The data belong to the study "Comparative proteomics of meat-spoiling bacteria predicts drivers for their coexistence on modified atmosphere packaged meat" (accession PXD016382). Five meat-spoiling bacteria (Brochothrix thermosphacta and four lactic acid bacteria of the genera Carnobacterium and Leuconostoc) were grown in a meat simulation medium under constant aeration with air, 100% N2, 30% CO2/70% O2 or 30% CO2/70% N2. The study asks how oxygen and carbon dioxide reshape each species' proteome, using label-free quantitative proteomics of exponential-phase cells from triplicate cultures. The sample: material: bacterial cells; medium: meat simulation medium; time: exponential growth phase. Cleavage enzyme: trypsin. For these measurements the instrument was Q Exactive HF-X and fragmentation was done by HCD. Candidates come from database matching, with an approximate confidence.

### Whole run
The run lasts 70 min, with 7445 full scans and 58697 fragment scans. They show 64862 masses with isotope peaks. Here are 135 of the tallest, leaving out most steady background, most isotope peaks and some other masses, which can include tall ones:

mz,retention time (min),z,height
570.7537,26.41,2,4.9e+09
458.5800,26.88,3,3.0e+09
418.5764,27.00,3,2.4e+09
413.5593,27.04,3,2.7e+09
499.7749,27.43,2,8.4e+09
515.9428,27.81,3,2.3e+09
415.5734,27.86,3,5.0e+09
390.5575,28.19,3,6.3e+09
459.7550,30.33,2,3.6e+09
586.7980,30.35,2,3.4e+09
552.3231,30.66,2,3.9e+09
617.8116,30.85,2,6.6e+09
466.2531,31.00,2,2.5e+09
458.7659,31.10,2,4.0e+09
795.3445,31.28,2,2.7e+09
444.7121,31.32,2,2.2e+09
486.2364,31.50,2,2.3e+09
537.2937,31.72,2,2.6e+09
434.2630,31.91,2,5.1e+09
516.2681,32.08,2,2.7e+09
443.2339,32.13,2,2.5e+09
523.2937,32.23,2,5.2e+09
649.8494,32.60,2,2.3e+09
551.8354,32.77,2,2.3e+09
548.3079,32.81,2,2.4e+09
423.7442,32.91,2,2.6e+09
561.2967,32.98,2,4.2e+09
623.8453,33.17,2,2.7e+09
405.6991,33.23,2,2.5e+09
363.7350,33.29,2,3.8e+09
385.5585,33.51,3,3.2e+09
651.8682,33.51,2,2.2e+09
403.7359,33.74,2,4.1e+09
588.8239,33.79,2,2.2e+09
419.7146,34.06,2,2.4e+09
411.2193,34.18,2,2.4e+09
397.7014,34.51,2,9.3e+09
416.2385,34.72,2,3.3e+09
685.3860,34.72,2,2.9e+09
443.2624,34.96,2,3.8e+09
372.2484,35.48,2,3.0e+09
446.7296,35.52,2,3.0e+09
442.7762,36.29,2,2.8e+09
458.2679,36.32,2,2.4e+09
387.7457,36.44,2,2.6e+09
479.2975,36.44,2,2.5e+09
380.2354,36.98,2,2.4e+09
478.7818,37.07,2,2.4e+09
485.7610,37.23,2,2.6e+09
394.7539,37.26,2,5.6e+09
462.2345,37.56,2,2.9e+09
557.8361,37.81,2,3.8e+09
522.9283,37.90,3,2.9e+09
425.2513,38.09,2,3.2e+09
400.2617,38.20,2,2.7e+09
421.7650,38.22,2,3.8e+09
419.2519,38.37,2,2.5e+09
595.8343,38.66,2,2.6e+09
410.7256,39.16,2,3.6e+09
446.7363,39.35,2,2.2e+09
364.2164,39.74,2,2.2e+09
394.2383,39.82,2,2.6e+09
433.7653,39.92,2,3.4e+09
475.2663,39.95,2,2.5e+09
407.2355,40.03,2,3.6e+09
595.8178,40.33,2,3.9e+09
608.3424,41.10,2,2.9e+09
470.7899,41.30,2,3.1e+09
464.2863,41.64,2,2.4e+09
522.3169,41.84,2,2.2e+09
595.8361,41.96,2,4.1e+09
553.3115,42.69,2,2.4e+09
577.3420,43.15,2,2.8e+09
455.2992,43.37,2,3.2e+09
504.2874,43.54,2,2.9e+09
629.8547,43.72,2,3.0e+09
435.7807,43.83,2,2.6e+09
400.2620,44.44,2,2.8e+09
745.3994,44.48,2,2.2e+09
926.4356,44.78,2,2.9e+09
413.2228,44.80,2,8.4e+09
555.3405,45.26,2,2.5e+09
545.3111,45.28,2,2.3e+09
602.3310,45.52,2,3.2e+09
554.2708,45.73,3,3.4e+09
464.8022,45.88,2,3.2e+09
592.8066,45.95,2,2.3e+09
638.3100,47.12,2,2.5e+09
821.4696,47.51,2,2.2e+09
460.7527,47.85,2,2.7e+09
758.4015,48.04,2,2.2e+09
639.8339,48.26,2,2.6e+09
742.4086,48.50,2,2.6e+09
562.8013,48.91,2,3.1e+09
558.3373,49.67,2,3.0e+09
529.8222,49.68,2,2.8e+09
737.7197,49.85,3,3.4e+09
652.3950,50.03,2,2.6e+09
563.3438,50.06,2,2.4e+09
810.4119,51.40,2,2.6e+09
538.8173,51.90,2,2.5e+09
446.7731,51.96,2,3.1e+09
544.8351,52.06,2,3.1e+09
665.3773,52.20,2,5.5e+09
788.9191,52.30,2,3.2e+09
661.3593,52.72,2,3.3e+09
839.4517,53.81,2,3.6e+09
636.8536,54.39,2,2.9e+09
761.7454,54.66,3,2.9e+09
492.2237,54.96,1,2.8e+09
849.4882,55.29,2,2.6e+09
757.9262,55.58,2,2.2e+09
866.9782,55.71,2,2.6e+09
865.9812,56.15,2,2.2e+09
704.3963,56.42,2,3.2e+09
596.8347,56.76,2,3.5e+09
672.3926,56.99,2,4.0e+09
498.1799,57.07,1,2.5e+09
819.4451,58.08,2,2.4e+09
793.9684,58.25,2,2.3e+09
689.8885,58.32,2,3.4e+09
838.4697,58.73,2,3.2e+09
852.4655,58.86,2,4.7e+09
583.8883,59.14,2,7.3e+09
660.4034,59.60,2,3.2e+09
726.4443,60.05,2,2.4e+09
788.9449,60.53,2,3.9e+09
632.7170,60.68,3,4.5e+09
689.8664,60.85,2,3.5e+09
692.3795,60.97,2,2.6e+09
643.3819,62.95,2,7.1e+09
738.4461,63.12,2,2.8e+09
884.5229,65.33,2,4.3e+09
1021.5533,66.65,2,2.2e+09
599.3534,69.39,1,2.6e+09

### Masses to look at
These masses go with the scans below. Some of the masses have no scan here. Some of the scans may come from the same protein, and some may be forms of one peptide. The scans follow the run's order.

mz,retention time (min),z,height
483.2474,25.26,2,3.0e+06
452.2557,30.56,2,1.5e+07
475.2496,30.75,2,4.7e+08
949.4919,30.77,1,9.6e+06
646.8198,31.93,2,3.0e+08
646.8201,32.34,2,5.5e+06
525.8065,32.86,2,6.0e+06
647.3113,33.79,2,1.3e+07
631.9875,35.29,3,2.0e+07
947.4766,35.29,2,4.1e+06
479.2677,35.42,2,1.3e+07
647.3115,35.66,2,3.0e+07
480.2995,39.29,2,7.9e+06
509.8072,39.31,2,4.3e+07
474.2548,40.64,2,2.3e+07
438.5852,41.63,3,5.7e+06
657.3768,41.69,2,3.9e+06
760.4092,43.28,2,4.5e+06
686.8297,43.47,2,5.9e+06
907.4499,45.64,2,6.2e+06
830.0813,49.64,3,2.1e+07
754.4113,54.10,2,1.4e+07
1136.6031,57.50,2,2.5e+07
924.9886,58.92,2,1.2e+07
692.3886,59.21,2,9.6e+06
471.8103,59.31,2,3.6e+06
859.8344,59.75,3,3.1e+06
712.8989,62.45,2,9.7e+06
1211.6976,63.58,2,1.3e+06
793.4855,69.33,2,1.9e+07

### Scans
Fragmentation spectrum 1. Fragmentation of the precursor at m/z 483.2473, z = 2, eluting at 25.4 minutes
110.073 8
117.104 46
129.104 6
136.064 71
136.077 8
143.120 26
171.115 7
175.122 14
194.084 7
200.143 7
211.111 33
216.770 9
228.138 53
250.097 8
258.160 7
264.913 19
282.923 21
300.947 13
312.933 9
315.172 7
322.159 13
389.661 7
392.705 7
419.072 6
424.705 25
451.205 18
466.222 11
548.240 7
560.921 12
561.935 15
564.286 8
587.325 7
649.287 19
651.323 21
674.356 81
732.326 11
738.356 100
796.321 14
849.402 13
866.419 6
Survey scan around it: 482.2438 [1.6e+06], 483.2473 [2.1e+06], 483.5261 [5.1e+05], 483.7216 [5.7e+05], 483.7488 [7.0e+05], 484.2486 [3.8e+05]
Call: VQSSIEM[Oxidation]R (confident)
Explained peaks: 738.356 y6; 674.356 y6-CH4SO; 228.138 b2; 211.111 b2-NH3; 424.705 y7-H2O^2+; 651.323 y5; 451.205 y3; 175.122 y1; 322.159 y2; 564.286 y4; 315.172 b3; 587.325 y5-CH4SO; 200.143 a2; 258.160 y2-CH4SO; 866.419 y7

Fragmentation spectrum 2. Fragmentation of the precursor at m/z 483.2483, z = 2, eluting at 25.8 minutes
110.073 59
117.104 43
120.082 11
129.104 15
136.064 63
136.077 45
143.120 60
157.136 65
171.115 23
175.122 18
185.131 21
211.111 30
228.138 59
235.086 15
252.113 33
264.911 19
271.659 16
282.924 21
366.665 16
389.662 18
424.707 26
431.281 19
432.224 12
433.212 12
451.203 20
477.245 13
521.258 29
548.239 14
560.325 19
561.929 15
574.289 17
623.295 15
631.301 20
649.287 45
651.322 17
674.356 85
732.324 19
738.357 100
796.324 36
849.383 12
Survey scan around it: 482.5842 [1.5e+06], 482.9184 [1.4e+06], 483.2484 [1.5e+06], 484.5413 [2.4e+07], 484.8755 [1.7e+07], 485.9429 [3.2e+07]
The same precursor as scan 1 and at about the same time. The peaks in common include that scan's b2, y1, y3, y5 and y6.
Call: VQSSIEM[Oxidation]R (confident)
Explained peaks: 738.357 y6; 674.356 y6-CH4SO; 228.138 b2; 211.111 b2-NH3; 424.707 y7-H2O^2+; 451.203 y3; 175.122 y1; 651.322 y5; 849.383 y7-NH3
Likely also present: GLM[Oxidation]TDEER, 2+, precursor 483.72. Ions: 171.115 b2; 433.212 y3; 548.239 y4; 649.287 y5; 796.324 y6

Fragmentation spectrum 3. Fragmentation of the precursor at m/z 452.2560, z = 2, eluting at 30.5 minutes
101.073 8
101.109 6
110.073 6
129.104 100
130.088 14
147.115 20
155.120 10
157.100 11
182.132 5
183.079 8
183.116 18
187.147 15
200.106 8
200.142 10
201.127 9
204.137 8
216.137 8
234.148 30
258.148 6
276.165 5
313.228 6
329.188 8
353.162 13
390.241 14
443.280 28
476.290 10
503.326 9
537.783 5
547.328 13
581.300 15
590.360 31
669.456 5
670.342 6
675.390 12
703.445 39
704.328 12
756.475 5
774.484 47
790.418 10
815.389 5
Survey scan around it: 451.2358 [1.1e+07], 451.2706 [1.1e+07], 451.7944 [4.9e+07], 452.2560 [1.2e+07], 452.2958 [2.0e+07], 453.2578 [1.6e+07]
Call: LDQASLTR (fairly confident)
Explained peaks: 547.328 y5; 675.390 y6; 476.290 y4; 790.418 y7; 201.127 a2; 329.188 a3; 101.073 immonium Q
Likely also present: KAISLGVSK, 2+, precursor 451.79. Ions: 147.115 y1; 200.142 b2; 234.148 y2; 313.228 b3; 390.241 y4; 503.326 y5; 590.360 y6; 703.445 y7; 756.475 b8; 774.484 y8

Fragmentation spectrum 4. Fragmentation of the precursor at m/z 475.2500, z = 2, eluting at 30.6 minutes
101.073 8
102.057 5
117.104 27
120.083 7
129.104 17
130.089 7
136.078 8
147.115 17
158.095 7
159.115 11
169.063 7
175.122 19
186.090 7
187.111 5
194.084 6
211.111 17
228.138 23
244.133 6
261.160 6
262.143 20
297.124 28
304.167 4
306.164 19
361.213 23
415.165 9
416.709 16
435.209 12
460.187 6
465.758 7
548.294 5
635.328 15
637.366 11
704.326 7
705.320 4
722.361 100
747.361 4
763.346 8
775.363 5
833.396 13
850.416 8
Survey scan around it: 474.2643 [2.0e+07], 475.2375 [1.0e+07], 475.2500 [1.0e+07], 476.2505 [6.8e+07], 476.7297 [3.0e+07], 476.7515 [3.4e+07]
Compared with scan 1, the neutral mass is about 15.99 Da lighter. Recurring here: that scan's b2 and y1. Moved by the same mass: that scan's y2 to 306.164, y3 to 435.209, y4 to 548.294, y5 to 635.328, y6 to 722.361.
Call: VQSSIEMR (confident)
Explained peaks: 722.361 y6; 228.138 b2; 306.164 y2; 175.122 y1; 211.111 b2-NH3; 416.709 y7-H2O^2+; 635.328 y5; 833.396 y7-NH3; 435.209 y3; 101.073 immonium Q; 850.416 y7; 158.095 y1-NH3; 548.294 y4; 102.057 immonium E

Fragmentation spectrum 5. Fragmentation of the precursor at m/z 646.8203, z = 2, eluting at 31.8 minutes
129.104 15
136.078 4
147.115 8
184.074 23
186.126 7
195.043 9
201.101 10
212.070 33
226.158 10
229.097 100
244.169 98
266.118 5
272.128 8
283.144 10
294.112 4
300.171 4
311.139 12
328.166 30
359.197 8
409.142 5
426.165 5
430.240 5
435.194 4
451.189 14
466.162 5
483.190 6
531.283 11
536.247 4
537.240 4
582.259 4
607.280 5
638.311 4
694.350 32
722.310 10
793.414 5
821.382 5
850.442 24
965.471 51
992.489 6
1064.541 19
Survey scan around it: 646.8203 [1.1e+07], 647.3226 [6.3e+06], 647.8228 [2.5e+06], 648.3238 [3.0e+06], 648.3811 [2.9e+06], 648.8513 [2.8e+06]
Call: NNVDGVYTADPK (confident)
Explained peaks: 229.097 b2; 244.169 y2; 965.471 y9; 212.070 b2-NH3; 694.350 y6; 328.166 b3; 850.442 y8; 1064.541 y10; 129.104 y1-H2O; 451.189 int(YTAD); 311.139 b3-NH3; 531.283 y5; 226.158 y2-H2O; 201.101 a2; 147.115 y1; 359.197 y3; 272.128 int(VDG); 483.190 b5-NH3; 793.414 y7; 426.165 b4-NH3; 430.240 y4; 435.194 int(DGVY); 638.311 parent-NH3^2+; 136.078 immonium Y; 582.259 b6-NH3; 300.171 a3

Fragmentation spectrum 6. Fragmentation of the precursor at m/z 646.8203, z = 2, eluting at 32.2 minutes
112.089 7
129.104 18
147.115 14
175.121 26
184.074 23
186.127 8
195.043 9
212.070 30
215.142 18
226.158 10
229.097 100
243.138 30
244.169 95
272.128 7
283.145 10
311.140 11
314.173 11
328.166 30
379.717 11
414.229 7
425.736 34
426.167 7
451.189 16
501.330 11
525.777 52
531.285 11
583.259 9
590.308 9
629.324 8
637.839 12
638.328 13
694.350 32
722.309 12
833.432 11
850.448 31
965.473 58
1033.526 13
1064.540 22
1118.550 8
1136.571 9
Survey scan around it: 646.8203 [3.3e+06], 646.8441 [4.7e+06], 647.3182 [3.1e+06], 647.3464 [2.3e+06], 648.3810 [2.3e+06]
The same precursor as scan 5 and at about the same time. The peaks in common include scan 5's b3, y1, y2, y5, y6, y8, y9 and y10.
Call: NNVDGVYTADPK (confident)
Explained peaks: 229.097 b2; 244.169 y2; 965.473 y9; 694.350 y6; 850.448 y8; 328.166 b3; 212.070 b2-NH3; 1064.540 y10; 129.104 y1-H2O; 451.189 int(YTAD); 147.115 y1; 531.285 y5; 311.140 b3-NH3; 226.158 y2-H2O; 426.167 b4-NH3; 272.128 int(VDG)

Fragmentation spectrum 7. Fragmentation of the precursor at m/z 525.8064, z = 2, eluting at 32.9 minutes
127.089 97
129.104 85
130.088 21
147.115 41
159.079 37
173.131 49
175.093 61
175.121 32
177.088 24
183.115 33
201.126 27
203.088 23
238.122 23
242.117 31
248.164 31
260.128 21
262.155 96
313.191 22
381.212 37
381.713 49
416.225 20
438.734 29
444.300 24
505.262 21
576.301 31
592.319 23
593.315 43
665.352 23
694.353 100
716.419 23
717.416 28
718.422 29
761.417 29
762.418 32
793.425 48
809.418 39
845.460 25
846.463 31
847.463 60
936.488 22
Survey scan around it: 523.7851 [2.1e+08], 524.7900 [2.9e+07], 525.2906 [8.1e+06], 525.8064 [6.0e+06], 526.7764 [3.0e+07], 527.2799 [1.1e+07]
Call: KILDMTTTK (tentative)
Explained peaks: 147.115 y1; 809.418 y7; 248.164 y2; 130.088 y1-NH3

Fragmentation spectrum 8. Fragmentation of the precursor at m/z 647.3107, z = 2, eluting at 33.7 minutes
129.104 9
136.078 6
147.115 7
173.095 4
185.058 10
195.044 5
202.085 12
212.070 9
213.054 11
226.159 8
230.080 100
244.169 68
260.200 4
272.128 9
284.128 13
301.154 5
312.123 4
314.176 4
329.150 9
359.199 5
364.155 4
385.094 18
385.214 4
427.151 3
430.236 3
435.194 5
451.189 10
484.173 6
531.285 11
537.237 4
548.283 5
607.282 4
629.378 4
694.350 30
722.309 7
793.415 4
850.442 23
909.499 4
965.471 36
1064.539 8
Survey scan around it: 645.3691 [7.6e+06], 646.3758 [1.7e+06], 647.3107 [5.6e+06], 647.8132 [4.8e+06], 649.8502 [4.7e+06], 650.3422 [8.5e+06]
Relative to scan 5, this peptide measures about 0.98 Da heavier. The peaks in common include scan 5's y3, y4, y5, y6, y7, y8, y9 and y10. Moved by the same mass: that scan's b2 to 230.080, b3 to 329.150.
Call: NN[Deamidated]VDGVYTADPK (leaning); alternatively N[Deamidated]NVDGVYTADPK (doubtful)
Explained peaks (top candidate): 230.080 b2; 244.169 y2; 965.471 y9; 694.350 y6; 850.442 y8; 284.128 int(ADP); 202.085 a2; 213.054 b2-NH3; 531.285 y5; 451.189 int(YTAD); 212.070 b2-H2O; 329.150 b3; 272.128 int(VDG); 129.104 y1-H2O; 1064.539 y10; 226.159 y2-H2O; 147.115 y1; 136.078 immonium Y; 484.173 b5-NH3; 359.199 y3; 435.194 int(DGVY); 301.154 a3; 312.123 b3-NH3; 793.415 y7; 173.095 int(TA); 430.236 y4; 427.151 b4-NH3

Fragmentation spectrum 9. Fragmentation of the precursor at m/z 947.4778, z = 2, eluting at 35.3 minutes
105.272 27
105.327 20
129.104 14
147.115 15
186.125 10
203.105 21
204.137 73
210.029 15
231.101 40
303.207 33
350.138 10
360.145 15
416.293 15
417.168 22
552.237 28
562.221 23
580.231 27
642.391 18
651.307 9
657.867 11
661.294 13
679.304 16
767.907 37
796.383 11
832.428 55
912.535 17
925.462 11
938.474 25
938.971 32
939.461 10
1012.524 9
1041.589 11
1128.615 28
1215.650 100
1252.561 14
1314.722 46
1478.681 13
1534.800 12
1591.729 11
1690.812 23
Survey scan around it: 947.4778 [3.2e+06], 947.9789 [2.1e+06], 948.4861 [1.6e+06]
Call: TEEGYVSSENRPELVGK (confident)
Explained peaks: 1215.650 y11; 204.137 y2; 832.428 y15^2+; 1314.722 y12; 231.101 b2; 767.907 y14^2+; 303.207 y3; 938.971 parent-NH3^2+; 552.237 a5; 1128.615 y10; 580.231 b5; 938.474 parent-H2O^2+; 562.221 b5-H2O; 1690.812 b15; 417.168 b4; 203.105 a2; 642.391 y6; 912.535 y8; 679.304 b6; 360.145 b3; 147.115 y1; 416.293 y4; 129.104 y1-H2O; 1252.561 b11; 661.294 b6-H2O; 1534.800 y14; 657.867 y12^2+; 796.383 b14^2+; 1041.589 y9; 350.138 int(EGY); 186.125 y2-H2O; 651.307 a6

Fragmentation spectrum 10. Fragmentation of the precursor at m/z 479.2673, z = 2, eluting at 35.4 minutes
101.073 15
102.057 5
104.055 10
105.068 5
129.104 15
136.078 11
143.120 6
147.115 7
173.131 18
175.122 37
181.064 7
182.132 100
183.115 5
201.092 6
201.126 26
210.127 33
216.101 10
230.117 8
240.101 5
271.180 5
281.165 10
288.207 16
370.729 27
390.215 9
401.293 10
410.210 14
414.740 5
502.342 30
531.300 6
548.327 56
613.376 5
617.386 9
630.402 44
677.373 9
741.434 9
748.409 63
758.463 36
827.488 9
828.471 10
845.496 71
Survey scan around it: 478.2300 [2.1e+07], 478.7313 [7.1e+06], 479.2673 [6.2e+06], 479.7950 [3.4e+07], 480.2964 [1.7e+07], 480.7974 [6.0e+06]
Call: no confident match

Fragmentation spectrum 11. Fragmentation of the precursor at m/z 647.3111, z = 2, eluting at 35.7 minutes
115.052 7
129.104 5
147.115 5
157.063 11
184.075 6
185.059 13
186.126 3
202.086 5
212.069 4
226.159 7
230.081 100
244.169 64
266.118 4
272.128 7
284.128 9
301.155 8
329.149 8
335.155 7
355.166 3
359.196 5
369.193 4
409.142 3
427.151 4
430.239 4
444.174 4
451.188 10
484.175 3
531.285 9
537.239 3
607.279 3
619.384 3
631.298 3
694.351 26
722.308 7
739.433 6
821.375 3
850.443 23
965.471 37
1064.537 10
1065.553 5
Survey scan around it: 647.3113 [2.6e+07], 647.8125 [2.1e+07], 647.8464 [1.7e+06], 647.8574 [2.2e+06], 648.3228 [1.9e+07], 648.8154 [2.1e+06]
Compared with scan 5, the neutral mass is about 0.98 Da heavier. Shared peaks include scan 5's y2, y3, y4, y5, y6, y8, y9 and y10. Moved by the same mass: scan 5's b2 to 230.081, b3 to 329.149.
Call: NN[Deamidated]VDGVYTADPK (fairly confident); alternatively N[Deamidated]NVDGVYTADPK (doubtful)
Explained peaks (top candidate): 230.081 b2; 244.169 y2; 965.471 y9; 694.351 y6; 850.443 y8; 1064.537 y10; 451.188 int(YTAD); 531.285 y5; 284.128 int(ADP); 301.155 a3; 329.149 b3; 272.128 int(VDG); 226.159 y2-H2O; 359.196 y3; 129.104 y1-H2O; 202.086 a2; 147.115 y1; 212.069 b2-H2O; 427.151 b4-NH3; 444.174 b4; 430.239 y4; 484.175 b5-NH3

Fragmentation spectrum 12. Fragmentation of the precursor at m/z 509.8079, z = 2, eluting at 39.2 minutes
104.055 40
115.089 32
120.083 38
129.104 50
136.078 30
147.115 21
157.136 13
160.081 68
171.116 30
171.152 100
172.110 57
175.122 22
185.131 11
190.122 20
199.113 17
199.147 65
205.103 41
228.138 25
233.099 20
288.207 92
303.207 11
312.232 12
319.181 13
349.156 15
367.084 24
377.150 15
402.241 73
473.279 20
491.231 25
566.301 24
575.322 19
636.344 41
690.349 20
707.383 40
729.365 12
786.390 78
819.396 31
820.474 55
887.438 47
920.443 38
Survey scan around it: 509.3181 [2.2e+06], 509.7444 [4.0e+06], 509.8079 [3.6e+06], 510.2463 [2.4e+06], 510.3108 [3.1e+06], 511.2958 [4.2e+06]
Call: VVLAYAPSAK (confident)
Explained peaks: 171.152 a2; 402.241 y4; 199.147 b2; 820.474 y8; 129.104 y1-H2O; 636.344 y6; 707.383 y7; 136.078 immonium Y; 228.138 y5-H2O^2+; 147.115 y1; 473.279 y5; 690.349 y7-NH3; 312.232 b3

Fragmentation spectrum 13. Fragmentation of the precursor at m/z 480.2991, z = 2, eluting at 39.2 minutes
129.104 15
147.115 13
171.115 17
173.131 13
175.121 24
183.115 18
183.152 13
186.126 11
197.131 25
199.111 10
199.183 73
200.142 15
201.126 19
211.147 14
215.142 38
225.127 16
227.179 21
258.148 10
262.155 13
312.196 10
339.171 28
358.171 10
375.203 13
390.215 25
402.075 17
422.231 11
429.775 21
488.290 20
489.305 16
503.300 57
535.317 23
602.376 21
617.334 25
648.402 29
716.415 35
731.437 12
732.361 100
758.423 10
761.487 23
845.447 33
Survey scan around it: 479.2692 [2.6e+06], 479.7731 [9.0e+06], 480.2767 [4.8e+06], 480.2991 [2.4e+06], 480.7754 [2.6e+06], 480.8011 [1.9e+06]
Call: TPLIISSTK (confident)
Explained peaks: 648.402 y6; 535.317 y5; 761.487 y7; 429.775 y8^2+; 171.115 a2; 129.104 y1-H2O; 147.115 y1; 422.231 y4; 199.111 b2; 312.196 b3

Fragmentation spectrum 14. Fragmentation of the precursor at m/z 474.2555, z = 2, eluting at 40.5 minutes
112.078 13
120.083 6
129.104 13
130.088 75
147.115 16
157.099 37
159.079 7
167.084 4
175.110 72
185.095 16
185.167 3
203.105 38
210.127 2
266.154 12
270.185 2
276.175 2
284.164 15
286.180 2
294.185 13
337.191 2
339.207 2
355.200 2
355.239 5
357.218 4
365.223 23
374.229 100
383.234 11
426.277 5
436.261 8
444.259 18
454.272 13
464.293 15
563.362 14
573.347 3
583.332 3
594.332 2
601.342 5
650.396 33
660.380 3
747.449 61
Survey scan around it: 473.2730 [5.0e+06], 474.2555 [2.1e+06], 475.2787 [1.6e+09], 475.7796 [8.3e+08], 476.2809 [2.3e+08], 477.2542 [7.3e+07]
Call: ADVLEIC[Carbamidomethyl]K (tentative)
Explained peaks: 130.088 y1-NH3; 147.115 y1; 159.079 a2

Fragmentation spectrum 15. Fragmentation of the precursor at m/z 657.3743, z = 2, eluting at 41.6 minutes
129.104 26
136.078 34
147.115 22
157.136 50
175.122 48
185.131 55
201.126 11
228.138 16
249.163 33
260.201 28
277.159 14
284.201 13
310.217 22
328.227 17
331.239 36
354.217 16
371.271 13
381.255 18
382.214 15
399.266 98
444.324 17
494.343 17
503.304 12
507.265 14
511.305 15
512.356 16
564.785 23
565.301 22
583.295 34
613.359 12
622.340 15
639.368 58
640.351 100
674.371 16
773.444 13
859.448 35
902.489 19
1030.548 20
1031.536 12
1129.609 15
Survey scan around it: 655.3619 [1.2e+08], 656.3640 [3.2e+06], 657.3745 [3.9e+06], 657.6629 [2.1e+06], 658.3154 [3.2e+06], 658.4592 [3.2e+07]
Call: AIVQEVYHNLK (confident)
Explained peaks: 185.131 b2; 157.136 a2; 136.078 immonium Y; 260.201 y2; 129.104 y1-H2O; 147.115 y1; 1030.548 y8; 902.489 y7; 674.371 y5; 511.305 y4; 1129.609 y9; 507.265 y8-NH3^2+; 284.201 b3; 773.444 y6

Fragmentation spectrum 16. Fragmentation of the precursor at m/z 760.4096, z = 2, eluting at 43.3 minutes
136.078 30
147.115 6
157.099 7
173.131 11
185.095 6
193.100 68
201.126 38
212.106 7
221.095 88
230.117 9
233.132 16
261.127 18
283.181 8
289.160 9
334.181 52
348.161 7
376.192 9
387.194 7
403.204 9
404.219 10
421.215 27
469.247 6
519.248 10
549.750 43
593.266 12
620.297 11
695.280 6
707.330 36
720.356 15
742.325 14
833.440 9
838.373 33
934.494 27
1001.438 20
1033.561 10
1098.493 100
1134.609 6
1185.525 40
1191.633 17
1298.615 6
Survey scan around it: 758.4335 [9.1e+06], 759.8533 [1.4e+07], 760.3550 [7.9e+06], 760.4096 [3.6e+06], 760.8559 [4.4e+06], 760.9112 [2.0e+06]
Call: AGTVGTVTIATNMAGR (fairly confident)
Explained peaks: 934.494 y9; 1191.633 y12; 720.356 y7; 1033.561 y10; 833.440 y8; 230.117 b3; 212.106 b3-H2O; 469.247 b6-H2O; 1134.609 y11
Likely also present: GYLSPYMSTDQEK, 2+, precursor 759.86. Ions: 147.115 y1; 221.095 b2; 334.181 b3; 404.219 y3; 421.215 b4; 519.248 y4; 620.297 y5; 707.330 y6; 838.373 y7; 1001.438 y8; 1098.493 y9; 1185.525 y10; 1298.615 y11

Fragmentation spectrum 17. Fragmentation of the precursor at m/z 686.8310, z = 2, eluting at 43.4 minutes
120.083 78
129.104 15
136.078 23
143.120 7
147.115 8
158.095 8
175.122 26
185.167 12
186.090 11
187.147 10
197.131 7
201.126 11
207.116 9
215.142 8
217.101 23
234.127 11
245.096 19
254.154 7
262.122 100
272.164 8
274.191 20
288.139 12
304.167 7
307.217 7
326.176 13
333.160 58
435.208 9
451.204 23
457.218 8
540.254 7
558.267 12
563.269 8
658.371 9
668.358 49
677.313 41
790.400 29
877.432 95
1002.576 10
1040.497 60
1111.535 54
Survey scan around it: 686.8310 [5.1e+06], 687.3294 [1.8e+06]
Call: FNAYSINQMER (confident)
Explained peaks: 262.122 b2; 877.432 y7; 120.083 immonium F; 1040.497 y8; 333.160 b3; 1111.535 y9; 677.313 y5; 790.400 y6; 175.122 y1; 136.078 immonium Y; 245.096 b2-NH3; 201.126 int(SI); 186.090 int(NA); 234.127 a2; 435.208 y3; 563.269 y4; 158.095 y1-NH3; 304.167 y2

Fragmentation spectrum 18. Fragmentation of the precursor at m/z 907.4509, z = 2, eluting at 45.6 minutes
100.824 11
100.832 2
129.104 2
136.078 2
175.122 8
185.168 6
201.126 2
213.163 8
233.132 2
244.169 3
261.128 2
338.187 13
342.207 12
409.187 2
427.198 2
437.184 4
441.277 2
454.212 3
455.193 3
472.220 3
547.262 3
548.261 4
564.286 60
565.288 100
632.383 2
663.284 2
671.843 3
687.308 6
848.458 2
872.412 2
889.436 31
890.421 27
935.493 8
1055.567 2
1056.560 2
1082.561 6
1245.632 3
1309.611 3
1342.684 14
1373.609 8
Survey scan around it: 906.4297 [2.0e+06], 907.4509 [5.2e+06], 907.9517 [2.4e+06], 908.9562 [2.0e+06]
Call: AAGTGNPYFSTDTTAALR (fairly confident)
Explained peaks: 1342.684 y12; 935.493 y9; 175.122 y1; 1082.561 y10; 671.843 y12^2+; 455.193 b6-NH3; 1245.632 y11; 472.220 b6; 454.212 b6-H2O; 848.458 y8; 136.078 immonium Y; 632.383 y6

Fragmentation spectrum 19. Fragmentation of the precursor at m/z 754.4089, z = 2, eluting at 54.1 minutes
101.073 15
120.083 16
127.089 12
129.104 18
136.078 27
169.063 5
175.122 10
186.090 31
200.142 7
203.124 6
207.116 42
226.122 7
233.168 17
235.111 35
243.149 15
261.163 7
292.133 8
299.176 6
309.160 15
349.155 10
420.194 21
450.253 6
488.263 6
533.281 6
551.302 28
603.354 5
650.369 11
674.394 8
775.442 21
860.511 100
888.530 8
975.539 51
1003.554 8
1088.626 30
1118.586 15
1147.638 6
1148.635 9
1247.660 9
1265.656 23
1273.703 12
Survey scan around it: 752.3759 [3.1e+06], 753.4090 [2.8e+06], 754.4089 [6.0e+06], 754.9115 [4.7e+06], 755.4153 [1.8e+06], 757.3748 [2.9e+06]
Call: AYGQIDPLVTFQR (confident)
Explained peaks: 860.511 y7; 975.539 y8; 207.116 a2; 235.111 b2; 186.090 int(GQ); 1088.626 y9; 551.302 y4; 136.078 immonium Y; 420.194 b4; 120.083 immonium F; 101.073 immonium Q; 1273.703 y11; 650.369 y5; 349.155 int(YGQ); 175.122 y1; 292.133 b3; 450.253 y3; 299.176 int(GQI); 533.281 b5

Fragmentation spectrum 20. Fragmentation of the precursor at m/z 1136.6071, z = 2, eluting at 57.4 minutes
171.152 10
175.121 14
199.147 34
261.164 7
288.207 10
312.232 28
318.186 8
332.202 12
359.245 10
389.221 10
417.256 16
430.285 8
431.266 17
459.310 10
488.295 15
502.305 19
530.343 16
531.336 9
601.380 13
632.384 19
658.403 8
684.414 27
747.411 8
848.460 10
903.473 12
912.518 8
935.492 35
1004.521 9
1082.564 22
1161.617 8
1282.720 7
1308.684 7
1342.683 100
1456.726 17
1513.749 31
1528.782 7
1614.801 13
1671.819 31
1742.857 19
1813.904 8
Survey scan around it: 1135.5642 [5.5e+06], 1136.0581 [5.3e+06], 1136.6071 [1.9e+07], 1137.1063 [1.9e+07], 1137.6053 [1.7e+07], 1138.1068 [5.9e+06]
Relative to scan 18, this peptide measures about 458.31 Da heavier. Shared peaks include that scan's y1, y6, y8, y9, y10 and y12.
Call: VVIFAAGTGNPYFSTDTTAALR (fairly confident)
Explained peaks: 1342.683 y12; 935.492 y9; 199.147 b2; 1513.749 y14; 1671.819 y16; 312.232 b3; 1082.564 y10; 632.384 y6; 1742.857 y17; 1456.726 y13; 530.343 b5; 175.121 y1; 1614.801 y15; 601.380 b6; 332.202 int(IFA); 359.245 y3; 848.460 y8; 288.207 y2; 171.152 a2; 531.336 y5; 1813.904 y18; 747.411 y7; 658.403 b7; 430.285 y4; 261.164 int(IF)

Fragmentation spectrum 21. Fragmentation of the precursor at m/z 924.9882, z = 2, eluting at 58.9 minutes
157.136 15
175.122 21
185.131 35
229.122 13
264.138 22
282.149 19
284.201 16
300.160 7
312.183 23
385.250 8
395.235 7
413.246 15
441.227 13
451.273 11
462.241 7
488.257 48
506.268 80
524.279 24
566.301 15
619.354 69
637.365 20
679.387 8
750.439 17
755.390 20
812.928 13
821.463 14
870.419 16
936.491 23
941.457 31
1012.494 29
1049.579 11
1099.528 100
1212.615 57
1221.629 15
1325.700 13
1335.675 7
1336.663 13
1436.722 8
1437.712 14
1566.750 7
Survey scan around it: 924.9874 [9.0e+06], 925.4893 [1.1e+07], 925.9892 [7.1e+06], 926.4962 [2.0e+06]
Call: [Gln->pyro-Glu]-QLPTTLISAADNTVEHR (confident)
Explained peaks: 1099.528 y10; 506.268 b5-H2O; 619.354 b6-H2O; 1212.615 y11; 941.457 y8; 1012.494 y9; 524.279 b5; 312.183 y2; 175.122 y1; 755.390 y6; 637.365 b6; 282.149 int(PTT-H2O); 870.419 y7; 1325.700 y12; 441.227 y3; 812.928 y15^2+; 229.122 int(VE); 385.250 int(LISA); 300.160 int(PTT)
Likely also present: ALVETNGDIDAAIDYLR, 2+, precursor 924.98. Ions: 185.131 b2; 284.201 b3; 413.246 b4; 451.273 y3; 566.301 y4; 679.387 y5; 821.463 y7; 936.491 y8; 1049.579 y9; 1221.629 y11; 1335.675 y12; 1436.722 y13

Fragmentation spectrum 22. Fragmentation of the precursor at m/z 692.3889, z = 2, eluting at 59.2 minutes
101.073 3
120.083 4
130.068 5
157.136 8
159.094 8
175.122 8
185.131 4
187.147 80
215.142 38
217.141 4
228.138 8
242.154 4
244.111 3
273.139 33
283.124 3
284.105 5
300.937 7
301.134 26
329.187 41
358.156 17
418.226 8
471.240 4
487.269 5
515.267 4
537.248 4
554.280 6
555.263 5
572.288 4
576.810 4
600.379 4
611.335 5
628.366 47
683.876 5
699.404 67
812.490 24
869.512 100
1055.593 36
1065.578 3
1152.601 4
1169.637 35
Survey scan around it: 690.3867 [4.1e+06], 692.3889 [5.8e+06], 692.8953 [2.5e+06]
Call: TINWGIAPIGWR (confident)
Explained peaks: 869.512 y8; 187.147 a2; 699.404 y6; 628.366 y5; 329.187 b3; 215.142 b2; 1055.593 y9; 1169.637 y10; 273.139 int(NW-CO); 301.134 int(NW); 812.490 y7; 358.156 int(NWG); 175.122 y1; 418.226 y3; 228.138 int(IN); 159.094 immonium W; 157.136 int(IA-CO); 554.280 b5-H2O; 683.876 parent-NH3^2+; 555.263 b5-NH3; 611.335 y5-NH3; 242.154 int(GIA); 471.240 int(INWG); 576.810 y10-NH3^2+; 185.131 int(IA); 1152.601 y10-NH3; 572.288 b5; 515.267 b4; 244.111 int(WG)

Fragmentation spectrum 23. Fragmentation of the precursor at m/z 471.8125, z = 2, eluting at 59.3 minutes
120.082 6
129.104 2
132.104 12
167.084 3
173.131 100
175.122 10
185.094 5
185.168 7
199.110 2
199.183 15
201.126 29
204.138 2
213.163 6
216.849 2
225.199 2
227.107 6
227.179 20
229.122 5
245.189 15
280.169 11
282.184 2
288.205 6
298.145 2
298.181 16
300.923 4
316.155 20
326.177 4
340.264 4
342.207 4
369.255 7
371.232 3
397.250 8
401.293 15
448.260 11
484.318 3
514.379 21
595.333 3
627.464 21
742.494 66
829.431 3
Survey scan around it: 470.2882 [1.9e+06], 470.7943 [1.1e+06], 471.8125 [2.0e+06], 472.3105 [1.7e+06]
Call: SLDLLLLR (fairly confident)
Explained peaks: 173.131 a2; 742.494 y6; 201.126 b2; 514.379 y4; 627.464 y5; 227.179 int(LL); 316.155 b3; 199.183 int(LL-CO); 401.293 y3; 175.122 y1; 288.205 y2; 229.122 int(LD); 342.207 int(LDL); 340.264 int(LLL); 298.145 b3-H2O

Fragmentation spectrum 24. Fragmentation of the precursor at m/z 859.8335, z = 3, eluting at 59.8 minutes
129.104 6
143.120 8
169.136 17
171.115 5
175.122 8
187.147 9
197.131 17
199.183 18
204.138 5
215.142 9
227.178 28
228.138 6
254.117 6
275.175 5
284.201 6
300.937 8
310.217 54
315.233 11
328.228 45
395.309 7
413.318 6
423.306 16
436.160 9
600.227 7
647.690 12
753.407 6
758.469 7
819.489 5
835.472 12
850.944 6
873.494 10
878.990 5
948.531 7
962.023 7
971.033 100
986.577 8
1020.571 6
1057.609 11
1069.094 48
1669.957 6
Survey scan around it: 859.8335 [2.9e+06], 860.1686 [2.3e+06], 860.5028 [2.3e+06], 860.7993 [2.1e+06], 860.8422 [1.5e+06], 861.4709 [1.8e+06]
Call: ILTLPVPSSPAETTLALDINEVKR (fairly confident)
Explained peaks: 971.033 y18^2+; 310.217 b3-H2O; 1069.094 y20^2+; 328.228 b3; 227.178 b2; 199.183 a2; 197.131 int(PV); 169.136 int(PV-CO); 423.306 b4-H2O; 835.472 y15^2+; 1057.609 y9; 873.494 y7; 215.142 int(LT); 187.147 int(LT-CO); 986.577 y8; 175.122 y1; 962.023 y18-H2O^2+; 758.469 y6; 228.138 int(IN); 1020.571 y19^2+; 878.990 y16^2+

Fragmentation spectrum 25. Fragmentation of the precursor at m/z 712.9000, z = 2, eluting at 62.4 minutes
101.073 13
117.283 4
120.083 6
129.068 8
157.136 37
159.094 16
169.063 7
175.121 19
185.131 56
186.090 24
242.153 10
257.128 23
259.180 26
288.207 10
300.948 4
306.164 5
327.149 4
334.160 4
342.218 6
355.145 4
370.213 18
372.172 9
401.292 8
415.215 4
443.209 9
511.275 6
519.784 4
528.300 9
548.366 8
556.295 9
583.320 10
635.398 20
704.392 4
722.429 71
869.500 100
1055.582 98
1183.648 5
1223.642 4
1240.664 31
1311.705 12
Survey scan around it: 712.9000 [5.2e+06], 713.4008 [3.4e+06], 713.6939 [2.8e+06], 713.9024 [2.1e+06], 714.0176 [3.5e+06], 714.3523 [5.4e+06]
Call: IAGQWFSSFIIR (confident)
Explained peaks: 869.500 y7; 1055.582 y8; 722.429 y6; 185.131 b2; 157.136 a2; 1240.664 y10; 186.090 int(GQ); 257.128 int(AGQ); 635.398 y5; 175.121 y1; 370.213 b4; 159.094 immonium W; 101.073 immonium Q; 1311.705 y11; 583.320 y9-H2O^2+; 242.153 b3; 288.207 y2; 443.209 int(AGQW); 556.295 b5; 528.300 y8^2+; 372.172 int(GQW); 401.292 y3; 548.366 y4; 129.068 int(AG); 342.218 a4; 120.083 immonium F; 306.164 int(WF-CO); 1183.648 y9; 1223.642 y10-NH3; 519.784 y8-NH3^2+; 334.160 int(WF)

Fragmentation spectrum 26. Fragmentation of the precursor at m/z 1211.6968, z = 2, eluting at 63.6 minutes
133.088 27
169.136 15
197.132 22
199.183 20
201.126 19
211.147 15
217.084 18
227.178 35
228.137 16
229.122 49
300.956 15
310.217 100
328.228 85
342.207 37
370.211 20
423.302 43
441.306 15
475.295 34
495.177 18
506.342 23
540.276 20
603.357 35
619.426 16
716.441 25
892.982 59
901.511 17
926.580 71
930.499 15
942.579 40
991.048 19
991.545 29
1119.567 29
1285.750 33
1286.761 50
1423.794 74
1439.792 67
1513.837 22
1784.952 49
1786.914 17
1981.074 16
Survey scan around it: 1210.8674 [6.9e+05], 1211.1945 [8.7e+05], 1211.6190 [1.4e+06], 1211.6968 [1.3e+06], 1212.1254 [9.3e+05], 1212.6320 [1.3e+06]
Call: ILTLPVPSSPAETTLALDINEVK with an M+1 precursor (fairly confident)
Explained peaks: 310.217 b3-H2O; 328.228 b3; 892.982 y17^2+; 1784.952 y17; 423.302 b4-H2O; 342.207 int(LDI); 227.178 b2; 991.545 y19^2+ 13C; 1513.837 y14; 199.183 a2; 991.048 y19^2+; 901.511 y8; 619.426 b6-H2O; 1981.074 y19

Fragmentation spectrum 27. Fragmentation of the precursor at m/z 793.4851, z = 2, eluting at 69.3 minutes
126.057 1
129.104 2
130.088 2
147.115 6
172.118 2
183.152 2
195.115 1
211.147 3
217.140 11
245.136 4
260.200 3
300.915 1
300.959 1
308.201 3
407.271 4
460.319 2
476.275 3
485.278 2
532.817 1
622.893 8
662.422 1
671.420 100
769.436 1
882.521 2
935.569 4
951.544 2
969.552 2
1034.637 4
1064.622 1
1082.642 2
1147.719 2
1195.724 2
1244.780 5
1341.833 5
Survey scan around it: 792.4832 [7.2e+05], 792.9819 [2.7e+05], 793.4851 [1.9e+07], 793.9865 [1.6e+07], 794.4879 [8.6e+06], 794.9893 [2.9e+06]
Call: MLPPIVSQFISLIK (tentative); alternatively MIPPIVSQFISLIK (tentative)
Explained peaks (top candidate): 671.420 y12^2+; 217.140 a2; 622.893 y11^2+; 147.115 y1; 1244.780 y11; 1341.833 y12; 935.569 y8; 1034.637 y9; 407.271 int(PPIV); 245.136 b2; 260.200 y2; 308.201 int(LPP); 211.147 int(LP); 183.152 int(LP-CO); 1147.719 y10; 460.319 y4; 129.104 y1-H2O; 130.088 y1-NH3; 195.115 int(PP)

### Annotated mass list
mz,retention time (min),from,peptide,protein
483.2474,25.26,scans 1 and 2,VQSSIEM[Oxidation]R,pyrH
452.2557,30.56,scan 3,LDQASLTR,secA
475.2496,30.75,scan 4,VQSSIEMR,pyrH
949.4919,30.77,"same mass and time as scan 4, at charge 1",VQSSIEMR,pyrH
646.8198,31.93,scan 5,NNVDGVYTADPK,pyrH
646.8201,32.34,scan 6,NNVDGVYTADPK,pyrH
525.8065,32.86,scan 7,KILDMTTTK (uncertain),"secA, if the peptide is right"
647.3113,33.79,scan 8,NN[Deamidated]VDGVYTADPK (site uncertain),pyrH
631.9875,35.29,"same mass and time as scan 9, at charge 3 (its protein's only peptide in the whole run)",TEEGYVSSENRPELVGK,Putative membrane bound hydrolase (A0A2X0RMQ0) (rests on one peptide)
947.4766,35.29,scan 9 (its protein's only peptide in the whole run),TEEGYVSSENRPELVGK,Putative membrane bound hydrolase (A0A2X0RMQ0) (rests on one peptide)
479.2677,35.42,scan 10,unlabelled,-
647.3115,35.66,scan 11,NN[Deamidated]VDGVYTADPK (site uncertain),pyrH
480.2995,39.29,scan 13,TPLIISSTK,secA
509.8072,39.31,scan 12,VVLAYAPSAK,iolB
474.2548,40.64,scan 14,ADVLEIC[Carbamidomethyl]K (uncertain),"iolE, if the peptide is right"
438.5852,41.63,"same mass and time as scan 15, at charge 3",AIVQEVYHNLK,secA
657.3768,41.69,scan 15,AIVQEVYHNLK,secA
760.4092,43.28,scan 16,AGTVGTVTIATNMAGR,secA
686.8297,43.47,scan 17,FNAYSINQMER,secA
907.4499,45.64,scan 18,AAGTGNPYFSTDTTAALR,pyrH
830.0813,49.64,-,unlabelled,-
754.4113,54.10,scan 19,AYGQIDPLVTFQR,secA
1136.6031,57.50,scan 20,VVIFAAGTGNPYFSTDTTAALR,pyrH
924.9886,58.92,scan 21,[Gln->pyro-Glu]-QLPTTLISAADNTVEHR,iolB
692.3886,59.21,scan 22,TINWGIAPIGWR,iolE
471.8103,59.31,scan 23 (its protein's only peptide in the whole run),SLDLLLLR,histidine kinase (A0A1D2LPJ5) (rests on one peptide)
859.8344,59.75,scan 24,ILTLPVPSSPAETTLALDINEVKR,secA
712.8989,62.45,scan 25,IAGQWFSSFIIR,iolE
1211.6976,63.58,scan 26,ILTLPVPSSPAETTLALDINEVK with an M+1 precursor,secA
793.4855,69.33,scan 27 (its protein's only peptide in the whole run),MLPPIVSQFISLIK (I or L uncertain),Amino acid ABC transporter permease (A0A2R8A287) (rests on one peptide)

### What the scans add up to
- Scans 1, 2, 4, 5, 6, 8, 11, 18 and 20: 4 peptides of Uridylate kinase (pyrH, A0A1D2LKR8). These scans cover residues 101-108, 128-149 and 163-174 of its 241 residues.
- Scans 3, 13, 15, 16, 17, 19, 24 and 26: 8 peptides of Protein translocase subunit SecA (secA, A0A1D2LN33). These scans cover residues 214-222, 411-421, 468-483, 489-496, 685-695, 724-736 and 757-780 of its 806 residues. Scan 7 may belong here too.
- Scans 12 and 21: 2 peptides of 5-deoxy-glucuronate isomerase (iolB, A0A1D2LCL4). These scans cover residues 105-131 of its 268 residues.
- Scans 22 and 25: 2 peptides of Inosose dehydratase (iolE, A0A1D2KW87). These scans cover residues 2-13 and 64-75 of its 293 residues. Scan 14 may belong here too.